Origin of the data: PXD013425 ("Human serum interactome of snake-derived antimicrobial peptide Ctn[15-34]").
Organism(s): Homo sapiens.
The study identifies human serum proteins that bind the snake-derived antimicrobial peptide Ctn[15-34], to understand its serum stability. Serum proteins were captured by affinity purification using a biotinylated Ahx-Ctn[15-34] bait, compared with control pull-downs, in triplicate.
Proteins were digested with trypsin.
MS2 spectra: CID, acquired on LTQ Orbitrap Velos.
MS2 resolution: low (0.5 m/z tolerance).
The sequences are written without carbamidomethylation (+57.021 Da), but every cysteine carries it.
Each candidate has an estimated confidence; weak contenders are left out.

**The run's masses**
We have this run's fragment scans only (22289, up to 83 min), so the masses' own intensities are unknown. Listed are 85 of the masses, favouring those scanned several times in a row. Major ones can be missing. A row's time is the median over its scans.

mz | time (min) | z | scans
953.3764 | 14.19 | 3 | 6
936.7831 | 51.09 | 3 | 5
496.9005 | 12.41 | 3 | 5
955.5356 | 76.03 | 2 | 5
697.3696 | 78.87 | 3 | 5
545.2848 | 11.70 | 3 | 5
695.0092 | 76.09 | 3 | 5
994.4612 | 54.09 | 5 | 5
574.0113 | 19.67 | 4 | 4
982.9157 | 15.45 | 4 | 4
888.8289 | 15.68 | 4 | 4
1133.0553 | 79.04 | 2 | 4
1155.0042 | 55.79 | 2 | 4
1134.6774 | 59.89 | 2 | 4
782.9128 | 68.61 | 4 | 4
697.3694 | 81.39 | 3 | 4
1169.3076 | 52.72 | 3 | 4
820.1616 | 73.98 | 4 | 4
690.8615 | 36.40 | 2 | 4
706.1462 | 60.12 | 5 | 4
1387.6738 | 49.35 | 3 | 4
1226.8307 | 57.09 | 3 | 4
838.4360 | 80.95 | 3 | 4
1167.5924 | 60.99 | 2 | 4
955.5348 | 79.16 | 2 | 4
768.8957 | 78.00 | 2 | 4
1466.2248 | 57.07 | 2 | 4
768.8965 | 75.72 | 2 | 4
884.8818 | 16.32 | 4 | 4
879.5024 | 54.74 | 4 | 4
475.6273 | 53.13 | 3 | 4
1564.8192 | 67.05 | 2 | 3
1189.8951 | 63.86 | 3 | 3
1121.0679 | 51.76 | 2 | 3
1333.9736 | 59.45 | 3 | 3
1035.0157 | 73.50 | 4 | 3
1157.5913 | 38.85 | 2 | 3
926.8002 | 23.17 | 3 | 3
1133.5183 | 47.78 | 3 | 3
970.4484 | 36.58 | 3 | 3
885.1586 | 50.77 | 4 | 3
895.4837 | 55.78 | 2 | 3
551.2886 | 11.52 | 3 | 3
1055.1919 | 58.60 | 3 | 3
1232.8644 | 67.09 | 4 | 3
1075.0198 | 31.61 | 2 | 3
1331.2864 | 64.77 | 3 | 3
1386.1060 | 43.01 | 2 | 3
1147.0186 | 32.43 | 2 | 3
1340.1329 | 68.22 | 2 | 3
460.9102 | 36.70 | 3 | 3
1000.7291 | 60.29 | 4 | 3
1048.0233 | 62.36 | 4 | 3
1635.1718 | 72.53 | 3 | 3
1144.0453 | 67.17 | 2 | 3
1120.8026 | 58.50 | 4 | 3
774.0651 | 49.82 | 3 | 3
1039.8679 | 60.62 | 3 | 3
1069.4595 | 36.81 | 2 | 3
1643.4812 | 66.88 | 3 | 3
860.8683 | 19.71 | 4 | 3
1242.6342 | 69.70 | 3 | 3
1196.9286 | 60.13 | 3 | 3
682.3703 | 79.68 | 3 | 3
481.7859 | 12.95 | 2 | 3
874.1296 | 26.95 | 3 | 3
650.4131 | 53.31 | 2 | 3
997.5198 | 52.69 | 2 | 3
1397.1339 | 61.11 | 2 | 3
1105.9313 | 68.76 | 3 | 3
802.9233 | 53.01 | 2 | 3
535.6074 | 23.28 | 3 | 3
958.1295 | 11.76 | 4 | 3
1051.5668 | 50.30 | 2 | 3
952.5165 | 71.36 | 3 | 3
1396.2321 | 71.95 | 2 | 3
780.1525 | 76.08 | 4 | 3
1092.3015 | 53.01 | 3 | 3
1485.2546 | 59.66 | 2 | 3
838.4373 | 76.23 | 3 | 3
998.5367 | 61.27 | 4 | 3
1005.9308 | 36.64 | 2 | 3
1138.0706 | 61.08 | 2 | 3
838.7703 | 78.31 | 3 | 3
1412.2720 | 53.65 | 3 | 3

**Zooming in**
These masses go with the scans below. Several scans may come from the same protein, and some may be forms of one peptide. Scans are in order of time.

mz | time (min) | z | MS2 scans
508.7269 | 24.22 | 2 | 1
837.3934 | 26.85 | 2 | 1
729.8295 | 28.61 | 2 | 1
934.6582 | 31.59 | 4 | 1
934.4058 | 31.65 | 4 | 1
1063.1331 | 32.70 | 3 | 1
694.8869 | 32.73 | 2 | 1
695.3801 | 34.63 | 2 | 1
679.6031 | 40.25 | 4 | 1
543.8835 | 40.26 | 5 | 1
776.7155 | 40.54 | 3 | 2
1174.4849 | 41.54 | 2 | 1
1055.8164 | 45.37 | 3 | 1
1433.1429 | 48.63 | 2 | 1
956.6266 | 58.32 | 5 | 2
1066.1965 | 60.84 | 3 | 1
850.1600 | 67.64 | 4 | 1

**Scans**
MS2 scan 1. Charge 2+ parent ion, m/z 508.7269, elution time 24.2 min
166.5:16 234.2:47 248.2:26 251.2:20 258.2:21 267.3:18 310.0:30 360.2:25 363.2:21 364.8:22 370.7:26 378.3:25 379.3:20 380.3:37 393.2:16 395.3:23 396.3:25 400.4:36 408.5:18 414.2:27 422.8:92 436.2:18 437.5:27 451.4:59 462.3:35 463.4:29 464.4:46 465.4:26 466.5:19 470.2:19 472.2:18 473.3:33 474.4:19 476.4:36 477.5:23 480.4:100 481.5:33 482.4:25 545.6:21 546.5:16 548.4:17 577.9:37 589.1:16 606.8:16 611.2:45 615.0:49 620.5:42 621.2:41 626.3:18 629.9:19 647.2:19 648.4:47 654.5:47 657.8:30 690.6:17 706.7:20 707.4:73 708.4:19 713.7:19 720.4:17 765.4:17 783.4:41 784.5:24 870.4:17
Fragment ions: y(2) +SK 234.2; y(3) +E 363.2; y(4) +L 476.4; y(6) +CA 707.4; y(7)^2 +H 422.8; y(8)^2 +G 451.4; b(4) 470.2; b(7) +ALE 783.4; b(8) +S 870.4; b(7)-H2O 765.4; a(6) 626.3; y(6) M+1 708.4; b(7) M+1 784.5
Possible sequences:
  DGHCALESK (very high, 99%)
Protein: Factor VII-activating protease (HABP2, Q14520)

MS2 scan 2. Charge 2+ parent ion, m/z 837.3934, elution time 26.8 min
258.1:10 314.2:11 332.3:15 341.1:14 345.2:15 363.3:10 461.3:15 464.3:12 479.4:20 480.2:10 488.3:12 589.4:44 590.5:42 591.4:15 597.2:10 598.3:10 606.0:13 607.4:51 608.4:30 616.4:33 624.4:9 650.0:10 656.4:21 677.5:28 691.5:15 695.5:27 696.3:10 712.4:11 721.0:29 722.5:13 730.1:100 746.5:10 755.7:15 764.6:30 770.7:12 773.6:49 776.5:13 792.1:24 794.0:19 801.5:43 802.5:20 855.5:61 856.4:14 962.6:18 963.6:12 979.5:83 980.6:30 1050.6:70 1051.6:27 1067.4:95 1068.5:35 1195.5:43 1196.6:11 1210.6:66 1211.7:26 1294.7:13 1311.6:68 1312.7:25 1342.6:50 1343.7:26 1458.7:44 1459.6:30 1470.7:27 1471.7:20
Fragment ions: y(3) +KGK 332.3; y(4) +F 479.4; y(5) +Q 607.4; y(6) +D 722.5; y(8) +CP 979.5; y(9) +A 1050.6; y(10) +C 1210.6; y(10)^2 606.0; y(11) +T 1311.6; y(11)^2 656.4; y(12) +F 1458.7; y(12)^2 730.1; y(13)^2 +K 794.0; b(3) +SKF 363.3; b(4) +T 464.3; b(5) +C 624.4; b(6) +A 695.5; b(7) +C 855.5; b(9) +PD 1067.4; b(10) +Q 1195.5; b(10)^2 598.3; b(11) +F 1342.6; b(12) +K 1470.7; b(13)^2 +G 764.6; y(3)-H2O 314.2; y(4)-H2O 461.3; y(12)-H2O^2 721.0; b(3)-H2O 345.2; b(6)-H2O 677.5; y(5)-H2O or b(10)-H2O^2 589.4; b(6) M+1 696.3; b(7) M+1 856.4; y(8) M+1 980.6; y(9) M+1 1051.6; b(9) M+1 1068.5; b(10) M+1 1196.6; y(10) M+1 1211.7; y(11) M+1 1312.7; b(11) M+1 1343.7; y(12) M+1 1459.6; b(12) M+1 1471.7
Possible sequences:
  SKFTCACPDQFKGK (very high, 99%)
Protein: Factor VII-activating protease (HABP2, Q14520)

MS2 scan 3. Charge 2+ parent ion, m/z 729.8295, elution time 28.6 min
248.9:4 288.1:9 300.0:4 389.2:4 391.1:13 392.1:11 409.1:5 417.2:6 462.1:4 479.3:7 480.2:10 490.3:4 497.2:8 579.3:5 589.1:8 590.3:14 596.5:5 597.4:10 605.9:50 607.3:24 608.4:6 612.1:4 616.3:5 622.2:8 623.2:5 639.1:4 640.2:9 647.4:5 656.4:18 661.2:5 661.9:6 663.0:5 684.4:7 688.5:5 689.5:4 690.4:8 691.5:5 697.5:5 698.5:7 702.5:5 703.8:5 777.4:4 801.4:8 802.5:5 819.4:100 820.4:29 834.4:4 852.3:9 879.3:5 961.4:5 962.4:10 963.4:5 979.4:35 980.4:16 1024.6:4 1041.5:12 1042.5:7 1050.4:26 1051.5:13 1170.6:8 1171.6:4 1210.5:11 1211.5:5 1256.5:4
Compared with scan 2, this peptide measures about 215.13 Da lighter. The peaks in common include that scan's y(4), y(5), y(8), y(9), y(10), y(10)^2 and y(11)^2. Moved by the same mass: that scan's b(5) to 409.1 (b(3) here), b(6) to 480.2 (b(4) here), b(7) to 640.2 (b(5) here), b(9) to 852.3 (b(7) here).
Fragment ions: y(4) 479.3; y(5) +Q 607.3; y(7) +PD 819.4; y(8) +C 979.4; y(8)^2 490.3; y(9) +A 1050.4; y(10) +C 1210.5; y(10)^2 605.9; y(11)^2 +T 656.4; b(3) +FTC 409.1; b(4) +A 480.2; b(5) +C 640.2; b(7) +PD 852.3; y(5)-NH3 590.3; y(7)-H2O 801.4; y(8)-H2O 961.4; b(3)-H2O 391.1; b(4)-H2O 462.1; b(5)-H2O 622.2; b(7)-H2O 834.4; b(8)-H2O or y(8)-NH3 962.4; y(5) M+1 608.4; y(7) M+1 820.4; y(9) M+1 1051.5; y(10) M+1 1211.5
Possible sequences:
  FTCACPDQFKGK (very high, 99%)
Protein: Factor VII-activating protease (HABP2, Q14520)

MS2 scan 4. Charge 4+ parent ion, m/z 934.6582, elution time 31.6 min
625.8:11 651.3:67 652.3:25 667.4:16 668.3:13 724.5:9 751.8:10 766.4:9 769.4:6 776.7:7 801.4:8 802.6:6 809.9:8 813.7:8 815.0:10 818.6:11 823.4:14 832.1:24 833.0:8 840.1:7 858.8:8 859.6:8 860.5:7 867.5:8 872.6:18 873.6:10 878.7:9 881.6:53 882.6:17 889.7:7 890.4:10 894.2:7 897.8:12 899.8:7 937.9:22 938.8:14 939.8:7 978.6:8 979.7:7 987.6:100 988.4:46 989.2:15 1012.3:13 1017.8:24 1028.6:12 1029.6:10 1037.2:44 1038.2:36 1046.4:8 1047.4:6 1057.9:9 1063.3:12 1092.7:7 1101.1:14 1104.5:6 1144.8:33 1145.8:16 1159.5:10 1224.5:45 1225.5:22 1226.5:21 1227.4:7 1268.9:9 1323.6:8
Fragment ions: y(6) 651.3; y(7) +N[Deamidated] 766.4; y(8) +Q 894.2; y(16)^2 937.9; y(16)^3 625.8; y(17)^2 +V 987.6; y(18)^2 +V 1037.2; y(19)^2 +Q 1101.1; y(20)^2 +S 1144.8; y(21)^2 +C 1224.5; y(27)^3 1017.8; y(28)^3 +H 1063.3; y(30)^3 +CK 1159.5; b(8) 1046.4; b(12)^2 724.5; b(14)^2 +SQ 832.1; b(15)^2 +V 881.6; b(5)-H2O 667.4; y(6) M+1 652.3; b(8) M+1 1047.4
Possible sequences:
  CVCKHPYTGPSCSQVVPVCRPNPCQN[Deamidated]GATCSR as its M+1 isotope (moderate, 75%)
  CVCKHPYTGPSCSQ[Deamidated]VVPVCRPNPCQN[Deamidated]GATCSR (very low, 5%)
Either deamidation, or the instrument picked a heavier isotope.
Protein: Factor VII-activating protease (HABP2, Q14520)

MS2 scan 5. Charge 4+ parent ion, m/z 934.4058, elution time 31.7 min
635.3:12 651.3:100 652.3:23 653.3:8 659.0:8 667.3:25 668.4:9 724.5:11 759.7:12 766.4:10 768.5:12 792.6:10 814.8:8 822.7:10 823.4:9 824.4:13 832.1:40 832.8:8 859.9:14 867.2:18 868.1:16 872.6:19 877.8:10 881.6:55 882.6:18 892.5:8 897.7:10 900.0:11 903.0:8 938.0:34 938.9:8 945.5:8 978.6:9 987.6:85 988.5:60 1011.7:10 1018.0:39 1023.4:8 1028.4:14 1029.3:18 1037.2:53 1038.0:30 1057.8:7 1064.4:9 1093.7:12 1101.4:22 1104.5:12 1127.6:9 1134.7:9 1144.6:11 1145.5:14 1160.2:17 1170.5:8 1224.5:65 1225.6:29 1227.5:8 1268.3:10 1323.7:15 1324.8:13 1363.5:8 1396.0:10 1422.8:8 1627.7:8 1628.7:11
Fragment ions: y(6) 651.3; y(7) +N[Deamidated] 766.4; y(16)^2 938.0; y(17)^2 +V 987.6; y(17)^3 659.0; y(18)^2 +V 1037.2; y(19)^2 +Q 1101.4; y(20)^2 +S 1144.6; y(21)^2 +C 1224.5; y(22)^2 +S 1268.3; y(25)^2 +TGP 1396.0; b(7) 945.5; b(12)^2 724.5; b(14)^2 +SQ 832.1; b(15)^2 +V 881.6; b(21)^3 824.4; b(5)-H2O 667.3; y(6) M+1 652.3; b(5)-H2O M+1 668.4
Possible sequences:
  CVCKHPYTGPSCSQVVPVCRPNPCQN[Deamidated]GATCSR (moderate, 80%)
Protein: Factor VII-activating protease (HABP2, Q14520), if the peptide is right

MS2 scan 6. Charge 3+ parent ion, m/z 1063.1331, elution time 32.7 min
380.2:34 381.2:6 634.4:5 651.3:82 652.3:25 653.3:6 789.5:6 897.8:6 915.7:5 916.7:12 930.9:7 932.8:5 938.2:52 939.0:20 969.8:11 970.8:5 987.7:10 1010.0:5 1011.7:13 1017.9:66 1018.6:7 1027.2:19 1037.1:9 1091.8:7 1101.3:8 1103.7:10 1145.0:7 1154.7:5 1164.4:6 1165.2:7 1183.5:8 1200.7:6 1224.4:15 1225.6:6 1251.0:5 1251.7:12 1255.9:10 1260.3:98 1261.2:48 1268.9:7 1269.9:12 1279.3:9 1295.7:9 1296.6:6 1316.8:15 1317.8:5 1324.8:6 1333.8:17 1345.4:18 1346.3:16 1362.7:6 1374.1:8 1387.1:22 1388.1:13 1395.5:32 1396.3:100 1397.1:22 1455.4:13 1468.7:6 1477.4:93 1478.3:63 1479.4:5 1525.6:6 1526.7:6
Fragment ions: y(6) 651.3; y(12) 1362.7; y(16)^2 938.2; y(17)^2 +V 987.7; y(18)^2 +V 1037.1; y(19)^2 +Q 1101.3; y(21)^2 +CS 1224.4; y(23)^2 +PS 1316.8; y(24)^2 +G 1345.4; y(25)^2 +T 1395.5; y(25)^3 930.9; y(26)^2 +Y 1477.4; y(27)^2 +P 1525.6; y(27)^3 1017.9; y(6)-NH3 634.4; b(3)-H2O 380.2; b(12)-H2O 1295.7; b(18)-H2O^2 1010.0; b(22)-H2O^2 1260.3; b(3)-H2O M+1 381.2; y(6) M+1 652.3
Possible sequences:
  HPYTGPSCSQVVPVCRPNPCQN[Deamidated]GATCSR (high, 90%)
Protein: Factor VII-activating protease (HABP2, Q14520)

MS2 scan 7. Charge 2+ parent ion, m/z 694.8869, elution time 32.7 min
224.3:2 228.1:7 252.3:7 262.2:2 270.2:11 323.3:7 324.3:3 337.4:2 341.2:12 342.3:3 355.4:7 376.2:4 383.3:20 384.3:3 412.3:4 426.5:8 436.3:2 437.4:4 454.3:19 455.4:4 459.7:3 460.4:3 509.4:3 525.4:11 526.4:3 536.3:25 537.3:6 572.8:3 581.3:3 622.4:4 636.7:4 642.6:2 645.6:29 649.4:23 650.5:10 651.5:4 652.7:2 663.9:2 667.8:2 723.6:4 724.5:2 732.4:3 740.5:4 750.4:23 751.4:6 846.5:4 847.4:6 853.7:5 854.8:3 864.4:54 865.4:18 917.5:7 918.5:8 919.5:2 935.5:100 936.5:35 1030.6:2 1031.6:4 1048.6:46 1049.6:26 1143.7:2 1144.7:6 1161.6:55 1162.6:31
Fragment ions: y(2) +SR 262.2; y(3) +N 376.2; y(4) +C 536.3; y(5) +L 649.4; y(6) +T 750.4; y(7) +N 864.4; y(8) +A 935.5; y(9) +I 1048.6; y(10) +L 1161.6; y(10)^2 581.3; y(11)^2 +K 645.6; b(2) +VK 228.1; b(3) +L 341.2; b(4) +I 454.3; b(5) +A 525.4; b(7) +NT 740.5; b(8) +L 853.7; y(6)-H2O 732.4; y(7)-NH3 847.4; y(8)-H2O 917.5; y(8)-NH3 918.5; y(9)-H2O 1030.6; y(9)-NH3 1031.6; y(10)-H2O 1143.7; b(3)-H2O 323.3; b(4)-H2O 436.3; b(4)-NH3 437.4; b(6)-NH3 622.4; b(7)-NH3 723.6; a(4) 426.5; b(4) M+1 455.4; b(5) M+1 526.4; y(4) M+1 537.3; y(5) M+1 650.5; b(7)-NH3 M+1 724.5; y(6) M+1 751.4; b(8) M+1 854.8; y(7) M+1 865.4; y(8)-NH3 M+1 919.5; y(8) M+1 936.5; y(9) M+1 1049.6; y(10) M+1 1162.6
Possible sequences:
  VKLIANTLCNSR (very high, 99%)
Protein: Factor VII-activating protease (HABP2, Q14520)

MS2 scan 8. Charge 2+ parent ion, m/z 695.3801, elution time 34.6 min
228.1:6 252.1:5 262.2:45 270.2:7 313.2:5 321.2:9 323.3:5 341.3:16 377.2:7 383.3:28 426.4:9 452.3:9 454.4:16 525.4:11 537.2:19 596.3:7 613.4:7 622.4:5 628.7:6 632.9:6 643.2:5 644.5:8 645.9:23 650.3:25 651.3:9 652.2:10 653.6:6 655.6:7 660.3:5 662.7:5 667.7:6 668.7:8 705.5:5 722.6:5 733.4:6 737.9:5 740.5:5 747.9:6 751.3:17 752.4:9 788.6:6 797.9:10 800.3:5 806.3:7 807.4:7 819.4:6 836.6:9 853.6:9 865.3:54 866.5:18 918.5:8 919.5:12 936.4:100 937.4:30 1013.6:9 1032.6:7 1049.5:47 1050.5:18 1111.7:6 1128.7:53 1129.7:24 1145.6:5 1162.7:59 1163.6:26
Against scan 7, the neutral mass is about 0.99 Da heavier. The peaks in common include scan 7's b(2), b(3), b(4), b(5), b(7), b(8), y(2) and y(11)^2.
Fragment ions: y(2) +SR 262.2; y(3) +N[Deamidated] 377.2; y(4) +C 537.2; y(5) +L 650.3; y(6) +T 751.3; y(7) +N 865.3; y(8) +A 936.4; y(9) +I 1049.5; y(10) +L 1162.7; y(11)^2 +K 645.9; b(2) +VK 228.1; b(3) +L 341.3; b(4) +I 454.4; b(5) +A 525.4; b(7) +NT 740.5; b(8) +L 853.6; b(9) +C 1013.6; b(10) +N[Deamidated] 1128.7; y(6)-H2O 733.4; y(8)-H2O 918.5; y(10)-NH3 1145.6; b(3)-H2O 323.3; b(6)-NH3 622.4; b(7)-H2O 722.6; b(8)-NH3 836.6; b(10)-NH3 1111.7; a(3) 313.2; a(4) 426.4; y(5) M+1 651.3; y(6) M+1 752.4; y(7) M+1 866.5; y(8) M+1 937.4; y(9) M+1 1050.5; b(10) M+1 1129.7; y(10) M+1 1163.6
Possible sequences:
  VKLIANTLCN[Deamidated]SR (very high, 99%)
Protein: Factor VII-activating protease (HABP2, Q14520)

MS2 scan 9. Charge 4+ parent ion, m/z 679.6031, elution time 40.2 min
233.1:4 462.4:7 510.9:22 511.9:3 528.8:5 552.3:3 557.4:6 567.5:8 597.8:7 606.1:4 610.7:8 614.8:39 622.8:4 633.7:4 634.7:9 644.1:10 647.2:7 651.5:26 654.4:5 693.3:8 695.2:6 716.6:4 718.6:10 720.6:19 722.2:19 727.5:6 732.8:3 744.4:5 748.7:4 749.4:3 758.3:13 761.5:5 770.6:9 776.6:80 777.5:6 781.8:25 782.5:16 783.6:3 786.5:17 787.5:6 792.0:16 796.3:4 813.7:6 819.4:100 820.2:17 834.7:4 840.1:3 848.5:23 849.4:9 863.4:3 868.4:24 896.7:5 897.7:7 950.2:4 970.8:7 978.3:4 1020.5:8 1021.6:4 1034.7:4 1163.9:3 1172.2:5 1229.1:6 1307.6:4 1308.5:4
Fragment ions: y(5) 557.4; y(7) +ND 786.5; y(8)^2 +H 462.4; y(9) +P 1020.5; y(9)^2 510.9; y(10)^2 +I 567.5; y(18)^3 722.2; y(21)^3 +FKY 868.4; b(4) 552.3; b(11)^2 727.5; b(12)^2 +E 792.0; b(13)^2 +I 848.5; b(15)^3 +PH 644.1; b(17)^3 +ND 720.6; b(19)^2 +IA 1172.2; b(19)^3 781.8; y(6)-H2O 654.4; y(19)-H2O^3 770.6; b(11)-H2O^2 718.6; a(2) 233.1; b(18)^3 or b(6)-H2O 758.3; y(19)^3 or b(6) 776.6; y(20)^3 or b(20)^3 819.4; y(7) M+1 787.5; y(9) M+1 1021.6
Possible sequences:
  IFKYSHYNERDEIPHNDIALLK (very high, 99%)
Protein: Factor VII-activating protease (HABP2, Q14520)

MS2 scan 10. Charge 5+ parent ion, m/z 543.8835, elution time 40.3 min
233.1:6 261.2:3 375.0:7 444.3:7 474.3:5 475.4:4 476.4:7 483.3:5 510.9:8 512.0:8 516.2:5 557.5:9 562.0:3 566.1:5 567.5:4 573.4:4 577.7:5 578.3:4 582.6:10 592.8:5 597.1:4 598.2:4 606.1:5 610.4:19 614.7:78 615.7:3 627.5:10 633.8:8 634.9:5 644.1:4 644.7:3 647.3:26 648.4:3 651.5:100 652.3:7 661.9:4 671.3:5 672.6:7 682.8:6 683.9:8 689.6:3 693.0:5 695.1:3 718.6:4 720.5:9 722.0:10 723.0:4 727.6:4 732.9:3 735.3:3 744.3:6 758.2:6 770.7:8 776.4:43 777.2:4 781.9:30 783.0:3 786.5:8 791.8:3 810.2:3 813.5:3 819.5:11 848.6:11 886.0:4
Same neutral mass as scan 9, in a different charge state and at about the same time. Shared peaks include scan 9's b(13)^2, b(17)^3, b(19)^3, y(5), y(7) and y(18)^3.
Fragment ions: y(4) 444.3; y(5) +I 557.5; y(6) +D 672.6; y(7) +N 786.5; y(16)^3 647.3; y(18)^3 +SH 722.0; b(2) +IF 261.2; b(6) 776.4; b(13)^2 848.6; b(17)^3 720.5; b(19)^3 +IA 781.9; y(20)^3 or b(20)^3 819.5
Possible sequences:
  IFKYSHYNERDEIPHNDIALLK (very high, 99%)
Protein: Factor VII-activating protease (HABP2, Q14520)

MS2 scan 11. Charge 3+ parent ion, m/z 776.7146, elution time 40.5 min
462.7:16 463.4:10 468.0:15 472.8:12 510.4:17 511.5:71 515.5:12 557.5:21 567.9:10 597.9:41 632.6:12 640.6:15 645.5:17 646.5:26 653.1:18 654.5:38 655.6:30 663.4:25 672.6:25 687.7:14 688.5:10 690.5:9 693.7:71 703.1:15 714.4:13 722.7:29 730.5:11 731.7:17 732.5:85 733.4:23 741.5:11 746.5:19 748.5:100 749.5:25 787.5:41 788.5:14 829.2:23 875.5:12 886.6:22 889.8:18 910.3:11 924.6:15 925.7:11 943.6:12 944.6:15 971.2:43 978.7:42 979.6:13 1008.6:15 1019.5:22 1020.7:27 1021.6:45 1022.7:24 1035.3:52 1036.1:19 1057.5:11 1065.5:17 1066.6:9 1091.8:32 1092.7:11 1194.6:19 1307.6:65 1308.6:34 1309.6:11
Relative to scan 10, the neutral mass is about 387.26 Da lighter. Recurring here: that scan's y(5) and y(6). Shifted by that mass, divided by the ion's charge: that scan's b(13)^2 to 654.5 (b(10)^2 here).
Fragment ions: y(5) 557.5; y(6) +D 672.6; y(7) +N[Deamidated] 787.5; y(8) +H 924.6; y(9) +P 1021.6; y(9)^2 511.5; y(10)^2 +I 567.9; y(11)^2 +E 632.6; y(15)^2 889.8; y(16)^2 +Y 971.2; y(17)^3 +H 693.7; b(8) 1065.5; b(9) +E 1194.6; b(9)^2 597.9; b(10) +I 1307.6; b(10)^2 654.5; b(11)^2 +P 703.1; b(13)^2 +HN[Deamidated] 829.2; b(14)^2 +D 886.6; b(16)^2 +IA 978.7; b(17)^2 +L 1035.3; b(18)^2 +L 1091.8; b(10)-H2O^2 645.5; y(7) M+1 788.5; y(8) M+1 925.7; y(9) M+1 1022.7; b(8) M+1 1066.6; b(10) M+1 1308.6
Possible sequences:
  YSHYNERDEIPHN[Deamidated]DIALLK (very high, 98%)
Protein: Factor VII-activating protease (HABP2, Q14520)

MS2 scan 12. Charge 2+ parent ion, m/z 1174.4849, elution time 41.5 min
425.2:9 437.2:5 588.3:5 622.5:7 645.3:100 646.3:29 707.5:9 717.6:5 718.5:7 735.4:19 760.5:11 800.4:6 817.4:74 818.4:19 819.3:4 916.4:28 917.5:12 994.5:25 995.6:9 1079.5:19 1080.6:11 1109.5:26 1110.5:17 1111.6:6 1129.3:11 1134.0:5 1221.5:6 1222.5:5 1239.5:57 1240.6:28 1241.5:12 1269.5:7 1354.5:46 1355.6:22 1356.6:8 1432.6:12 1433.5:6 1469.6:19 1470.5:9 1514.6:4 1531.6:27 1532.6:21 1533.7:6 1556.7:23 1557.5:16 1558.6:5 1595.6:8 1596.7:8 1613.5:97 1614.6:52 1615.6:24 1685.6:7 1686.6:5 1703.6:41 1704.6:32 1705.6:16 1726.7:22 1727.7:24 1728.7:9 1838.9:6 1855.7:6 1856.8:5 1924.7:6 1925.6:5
Fragment ions: y(3) +SYR 425.2; y(4) +Y 588.3; y(5) +G 645.3; y(6) +D 760.5; y(7) +G 817.4; y(8) +V 916.4; y(9) +Y 1079.5; y(10) +C 1239.5; y(11) +D 1354.5; y(12) +D 1469.6; y(13) +S 1556.7; y(14) +G 1613.5; y(15) +I 1726.7; y(16) +E 1855.7; b(5) 622.5; b(6) +I 735.4; b(9) +GSD 994.5; b(10) +D 1109.5; b(11) +C 1269.5; b(12) +Y 1432.6; b(13) +V 1531.6; b(15) +GD 1703.6; y(7)-NH3 800.4; y(10)-H2O 1221.5; y(14)-H2O 1595.6; y(16)-NH3 1838.9; b(6)-NH3 718.5; b(13)-NH3 1514.6; b(15)-H2O 1685.6; a(6) 707.5; y(5) M+1 646.3; y(7) M+1 818.4; y(8) M+1 917.5; b(9) M+1 995.6; y(9) M+1 1080.6; b(10) M+1 1110.5; y(10) M+1 1240.6; y(11) M+1 1355.6; b(12) M+1 1433.5; y(12) M+1 1470.5; b(13) M+1 1532.6; y(13) M+1 1557.5; y(14) M+1 1614.6; b(15) M+1 1704.6; y(15) M+1 1727.7; y(16) M+1 1856.8
Possible sequences:
  GKFCEIGSDDCYVGDGYSYR (very high, 98%)
Protein: Factor VII-activating protease (HABP2, Q14520)

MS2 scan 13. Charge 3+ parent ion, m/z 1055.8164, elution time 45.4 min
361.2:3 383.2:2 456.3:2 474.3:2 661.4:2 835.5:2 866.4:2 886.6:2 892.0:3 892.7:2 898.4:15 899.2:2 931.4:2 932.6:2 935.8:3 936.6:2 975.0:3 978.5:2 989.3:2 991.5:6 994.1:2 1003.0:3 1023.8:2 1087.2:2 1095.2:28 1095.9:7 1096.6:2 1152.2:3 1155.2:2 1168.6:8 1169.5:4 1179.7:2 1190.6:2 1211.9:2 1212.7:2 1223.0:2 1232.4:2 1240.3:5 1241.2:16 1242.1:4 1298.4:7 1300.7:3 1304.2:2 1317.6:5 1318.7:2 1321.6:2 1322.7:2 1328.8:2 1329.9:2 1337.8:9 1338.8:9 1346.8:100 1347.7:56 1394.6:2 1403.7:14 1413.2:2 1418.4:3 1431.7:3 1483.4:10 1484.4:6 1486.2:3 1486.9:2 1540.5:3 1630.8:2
Fragment ions: y(10) 991.5; y(13) +SGW 1321.6; y(13)^2 661.4; y(19)^2 1003.0; y(21)^2 +PS 1095.2; y(22)^2 +F 1168.6; y(25)^2 +DGS 1298.4; y(26)^2 +P 1346.8; y(26)^3 898.4; y(28)^2 +CL 1483.4; y(28)^3 989.3; b(3) +TVC 361.2; y(26)-H2O^2 1337.8; y(13) M+1 1322.7
Possible sequences:
  TVCLPDGSFPSGSECHISGWGVTETGKGSR (high, 90%)
Protein: Factor VII-activating protease (HABP2, Q14520)

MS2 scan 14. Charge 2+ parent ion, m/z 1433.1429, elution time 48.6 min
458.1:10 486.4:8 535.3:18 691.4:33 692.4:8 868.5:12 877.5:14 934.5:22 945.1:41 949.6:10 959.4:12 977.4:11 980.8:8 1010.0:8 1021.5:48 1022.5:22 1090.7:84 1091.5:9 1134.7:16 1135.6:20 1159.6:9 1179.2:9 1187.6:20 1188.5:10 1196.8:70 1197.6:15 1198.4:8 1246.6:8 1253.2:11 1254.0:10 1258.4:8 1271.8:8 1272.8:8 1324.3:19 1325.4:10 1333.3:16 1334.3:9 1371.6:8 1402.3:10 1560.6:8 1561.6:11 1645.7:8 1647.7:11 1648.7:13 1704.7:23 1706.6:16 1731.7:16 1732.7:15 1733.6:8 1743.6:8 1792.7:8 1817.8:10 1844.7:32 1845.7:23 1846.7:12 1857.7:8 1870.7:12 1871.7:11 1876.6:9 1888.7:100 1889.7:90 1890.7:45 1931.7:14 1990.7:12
Against scan 13, this peptide measures about 300.16 Da lighter. Moved by the same mass, divided by the ion's charge: scan 13's y(10) to 691.4 (y(7) here), y(13) to 1021.5 (y(10) here), y(21)^2 to 945.1 (y(18)^2 here), y(26)^2 to 1196.8 (y(23)^2 here), y(28)^2 to 1333.3 (y(25)^2 here).
Fragment ions: y(5) 535.3; y(7) +GV 691.4; y(8) +W 877.5; y(9) +G 934.5; y(10) +S 1021.5; y(11) +I 1134.7; y(14) +ECH 1560.6; y(15) +S 1647.7; y(16) +G 1704.7; y(18) +PS 1888.7; y(18)^2 945.1; y(21)^2 +GSF 1090.7; y(23)^2 +PD 1196.8; y(24)^2 +L 1253.2; y(25)^2 +C 1333.3; b(9) 977.4; b(16) 1731.7; b(17) +I 1844.7; b(18) +S 1931.7; y(18)-H2O 1870.7; y(23)-H2O^2 1187.6; y(25)-H2O^2 1324.3; b(9)-H2O 959.4; y(7) M+1 692.4; y(10) M+1 1022.5; y(15) M+1 1648.7; b(16) M+1 1732.7; b(17) M+1 1845.7; y(18)-H2O M+1 1871.7; y(18) M+1 1889.7
Possible sequences:
  TVCLPDGSFPSGSECHISGWGVTETGK (very high, 99%)
Protein: Factor VII-activating protease (HABP2, Q14520)

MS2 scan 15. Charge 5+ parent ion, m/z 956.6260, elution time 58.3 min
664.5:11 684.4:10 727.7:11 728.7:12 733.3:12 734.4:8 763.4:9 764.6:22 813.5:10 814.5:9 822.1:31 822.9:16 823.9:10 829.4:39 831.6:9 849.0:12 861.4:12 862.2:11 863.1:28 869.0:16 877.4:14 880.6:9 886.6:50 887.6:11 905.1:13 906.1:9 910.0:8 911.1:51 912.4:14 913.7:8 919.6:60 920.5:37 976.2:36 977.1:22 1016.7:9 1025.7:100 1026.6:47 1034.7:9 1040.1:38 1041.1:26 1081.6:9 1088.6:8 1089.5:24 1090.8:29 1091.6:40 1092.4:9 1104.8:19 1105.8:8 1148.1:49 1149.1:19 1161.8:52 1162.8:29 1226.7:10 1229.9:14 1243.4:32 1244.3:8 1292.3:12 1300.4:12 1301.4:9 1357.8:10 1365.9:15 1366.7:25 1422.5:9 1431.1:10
Fragment ions: y(5) 733.3; y(9) 1089.5; y(10) +H 1226.7; y(11)^2 +T 664.5; y(13)^2 +AE 764.6; y(14)^2 +D 822.1; y(15)^2 +E 886.6; y(17)^2 +FM 1025.7; y(19)^2 +NM 1148.1; y(20)^2 +Y 1229.9; b(14)^2 863.1; b(16)^2 +LL 976.2; b(17)^2 +Q 1040.1; b(18)^2 +E 1104.8; b(19)^2 +N 1161.8; b(20)^2 +Y 1243.4; b(20)^3 829.4; b(21)^2 +N 1300.4; b(22)^2 +M 1365.9; b(22)^3 911.1; y(7) or b(15)^2 919.6
Possible sequences:
  TVNQHACLYWNSHLLLQENYNMFMEDAETHGIGEHNFCR (high, 90%)
Protein: Factor VII-activating protease (HABP2, Q14520)

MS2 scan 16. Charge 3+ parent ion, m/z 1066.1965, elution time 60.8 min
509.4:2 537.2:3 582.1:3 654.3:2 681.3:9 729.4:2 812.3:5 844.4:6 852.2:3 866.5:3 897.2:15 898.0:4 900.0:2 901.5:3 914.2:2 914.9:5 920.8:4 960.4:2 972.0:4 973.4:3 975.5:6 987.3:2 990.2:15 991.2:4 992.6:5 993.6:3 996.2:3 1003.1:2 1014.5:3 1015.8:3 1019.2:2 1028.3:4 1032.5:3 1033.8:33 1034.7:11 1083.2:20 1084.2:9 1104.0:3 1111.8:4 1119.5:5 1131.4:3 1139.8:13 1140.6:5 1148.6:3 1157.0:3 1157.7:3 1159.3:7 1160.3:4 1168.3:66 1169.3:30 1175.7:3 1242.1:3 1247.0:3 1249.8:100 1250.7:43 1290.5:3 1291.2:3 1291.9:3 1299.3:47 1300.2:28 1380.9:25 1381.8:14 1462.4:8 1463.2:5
Fragment ions: y(9) 992.6; y(10) +R 1148.6; y(16)^2 897.2; y(17)^2 +W 990.2; y(18)^2 +S 1033.8; y(19)^2 +V 1083.2; y(20)^2 +I 1139.8; y(21)^2 +G 1168.3; y(22)^2 +Y 1249.8; y(23)^2 +V 1299.3; y(24)^2 +Y 1380.9; y(25)^2 +Y 1462.4; b(9) 1032.5; b(6)-H2O 681.3; b(8)-H2O 901.5; b(9)-H2O 1014.5; y(9) M+1 993.6
Possible sequences:
  DGTYYVYGIVSWGLECGKRPGVYTQVTK (high, 90%)
Protein: Factor VII-activating protease (HABP2, Q14520)

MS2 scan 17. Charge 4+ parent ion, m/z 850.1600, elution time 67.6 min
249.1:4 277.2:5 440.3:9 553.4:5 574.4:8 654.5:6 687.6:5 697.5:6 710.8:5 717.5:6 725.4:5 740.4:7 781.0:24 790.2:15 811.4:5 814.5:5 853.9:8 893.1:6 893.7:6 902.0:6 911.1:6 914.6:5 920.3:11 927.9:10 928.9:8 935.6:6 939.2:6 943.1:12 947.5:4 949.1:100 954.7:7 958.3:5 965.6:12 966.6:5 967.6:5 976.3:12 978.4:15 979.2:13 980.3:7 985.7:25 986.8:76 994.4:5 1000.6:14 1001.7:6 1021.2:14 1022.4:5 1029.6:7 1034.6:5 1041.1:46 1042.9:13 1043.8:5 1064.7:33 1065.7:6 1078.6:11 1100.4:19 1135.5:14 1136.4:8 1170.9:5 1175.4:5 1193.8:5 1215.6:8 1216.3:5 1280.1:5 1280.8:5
Fragment ions: y(8) 914.6; y(12)^2 654.5; y(15)^2 +SAI 790.2; y(17)^2 +EM 920.3; y(18)^2 +M 985.7; y(19)^2 +A 1021.2; y(20)^2 +S 1064.7; y(21)^2 +A 1100.4; y(22)^2 +A 1135.5; y(23)^2 +C 1215.6; y(24)^2 +E 1280.1; y(27)^3 +N[Deamidated]GI 949.1; y(28)^3 +L 986.8; y(29)^3 +Y 1041.1; b(2) +LY 277.2; b(3) +Y 440.3; b(4) +L 553.4; b(6) +N[Deamidated]G 725.4; b(8) +IE 967.6; y(15)-H2O^2 781.0; a(2) 249.1; y(27)-H2O^3 or y(27)-NH3^3 943.1
Possible sequences:
  LYYLN[Deamidated]GIECAASAMEMSAIAAHNAALLAYHR as its M+1 isotope (high, 90%)
Protein: Prenylcysteine oxidase 1 (PCYOX1, Q9UHG3)

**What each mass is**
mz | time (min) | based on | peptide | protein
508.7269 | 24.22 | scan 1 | DGHCALESK | HABP2
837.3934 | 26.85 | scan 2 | SKFTCACPDQFKGK | HABP2
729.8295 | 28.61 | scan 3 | FTCACPDQFKGK | HABP2
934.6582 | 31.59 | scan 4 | CVCKHPYTGPSCSQVVPVCRPNPCQN[Deamidated]GATCSR as its M+1 isotope (uncertain) | HABP2
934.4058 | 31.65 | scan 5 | CVCKHPYTGPSCSQVVPVCRPNPCQN[Deamidated]GATCSR (uncertain) | HABP2, if the peptide is right
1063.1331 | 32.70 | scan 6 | HPYTGPSCSQVVPVCRPNPCQN[Deamidated]GATCSR | HABP2
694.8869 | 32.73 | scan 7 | VKLIANTLCNSR | HABP2
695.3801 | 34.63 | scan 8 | VKLIANTLCN[Deamidated]SR | HABP2
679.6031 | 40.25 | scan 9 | IFKYSHYNERDEIPHNDIALLK | HABP2
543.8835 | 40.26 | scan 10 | IFKYSHYNERDEIPHNDIALLK | HABP2
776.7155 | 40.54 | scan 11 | YSHYNERDEIPHN[Deamidated]DIALLK | HABP2
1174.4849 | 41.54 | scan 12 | GKFCEIGSDDCYVGDGYSYR | HABP2
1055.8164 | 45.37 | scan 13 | TVCLPDGSFPSGSECHISGWGVTETGKGSR | HABP2
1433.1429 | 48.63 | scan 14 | TVCLPDGSFPSGSECHISGWGVTETGK | HABP2
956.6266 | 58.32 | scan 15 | TVNQHACLYWNSHLLLQENYNMFMEDAETHGIGEHNFCR | HABP2
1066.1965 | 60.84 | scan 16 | DGTYYVYGIVSWGLECGKRPGVYTQVTK | HABP2
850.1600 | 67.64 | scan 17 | LYYLN[Deamidated]GIECAASAMEMSAIAAHNAALLAYHR as its M+1 isotope | PCYOX1

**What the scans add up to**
- Scans 1, 2, 3, 4, 6, 7, 8, 9, 10, 11, 12, 13, 14, 15 and 16: 13 peptides of Factor VII-activating protease (HABP2, Q14520). These scans cover residues 136-167, 172-203, 209-247, 395-416, 421-429, 433-462, 469-480 and 518-545 of its 560 residues. Scan 5 may belong here too.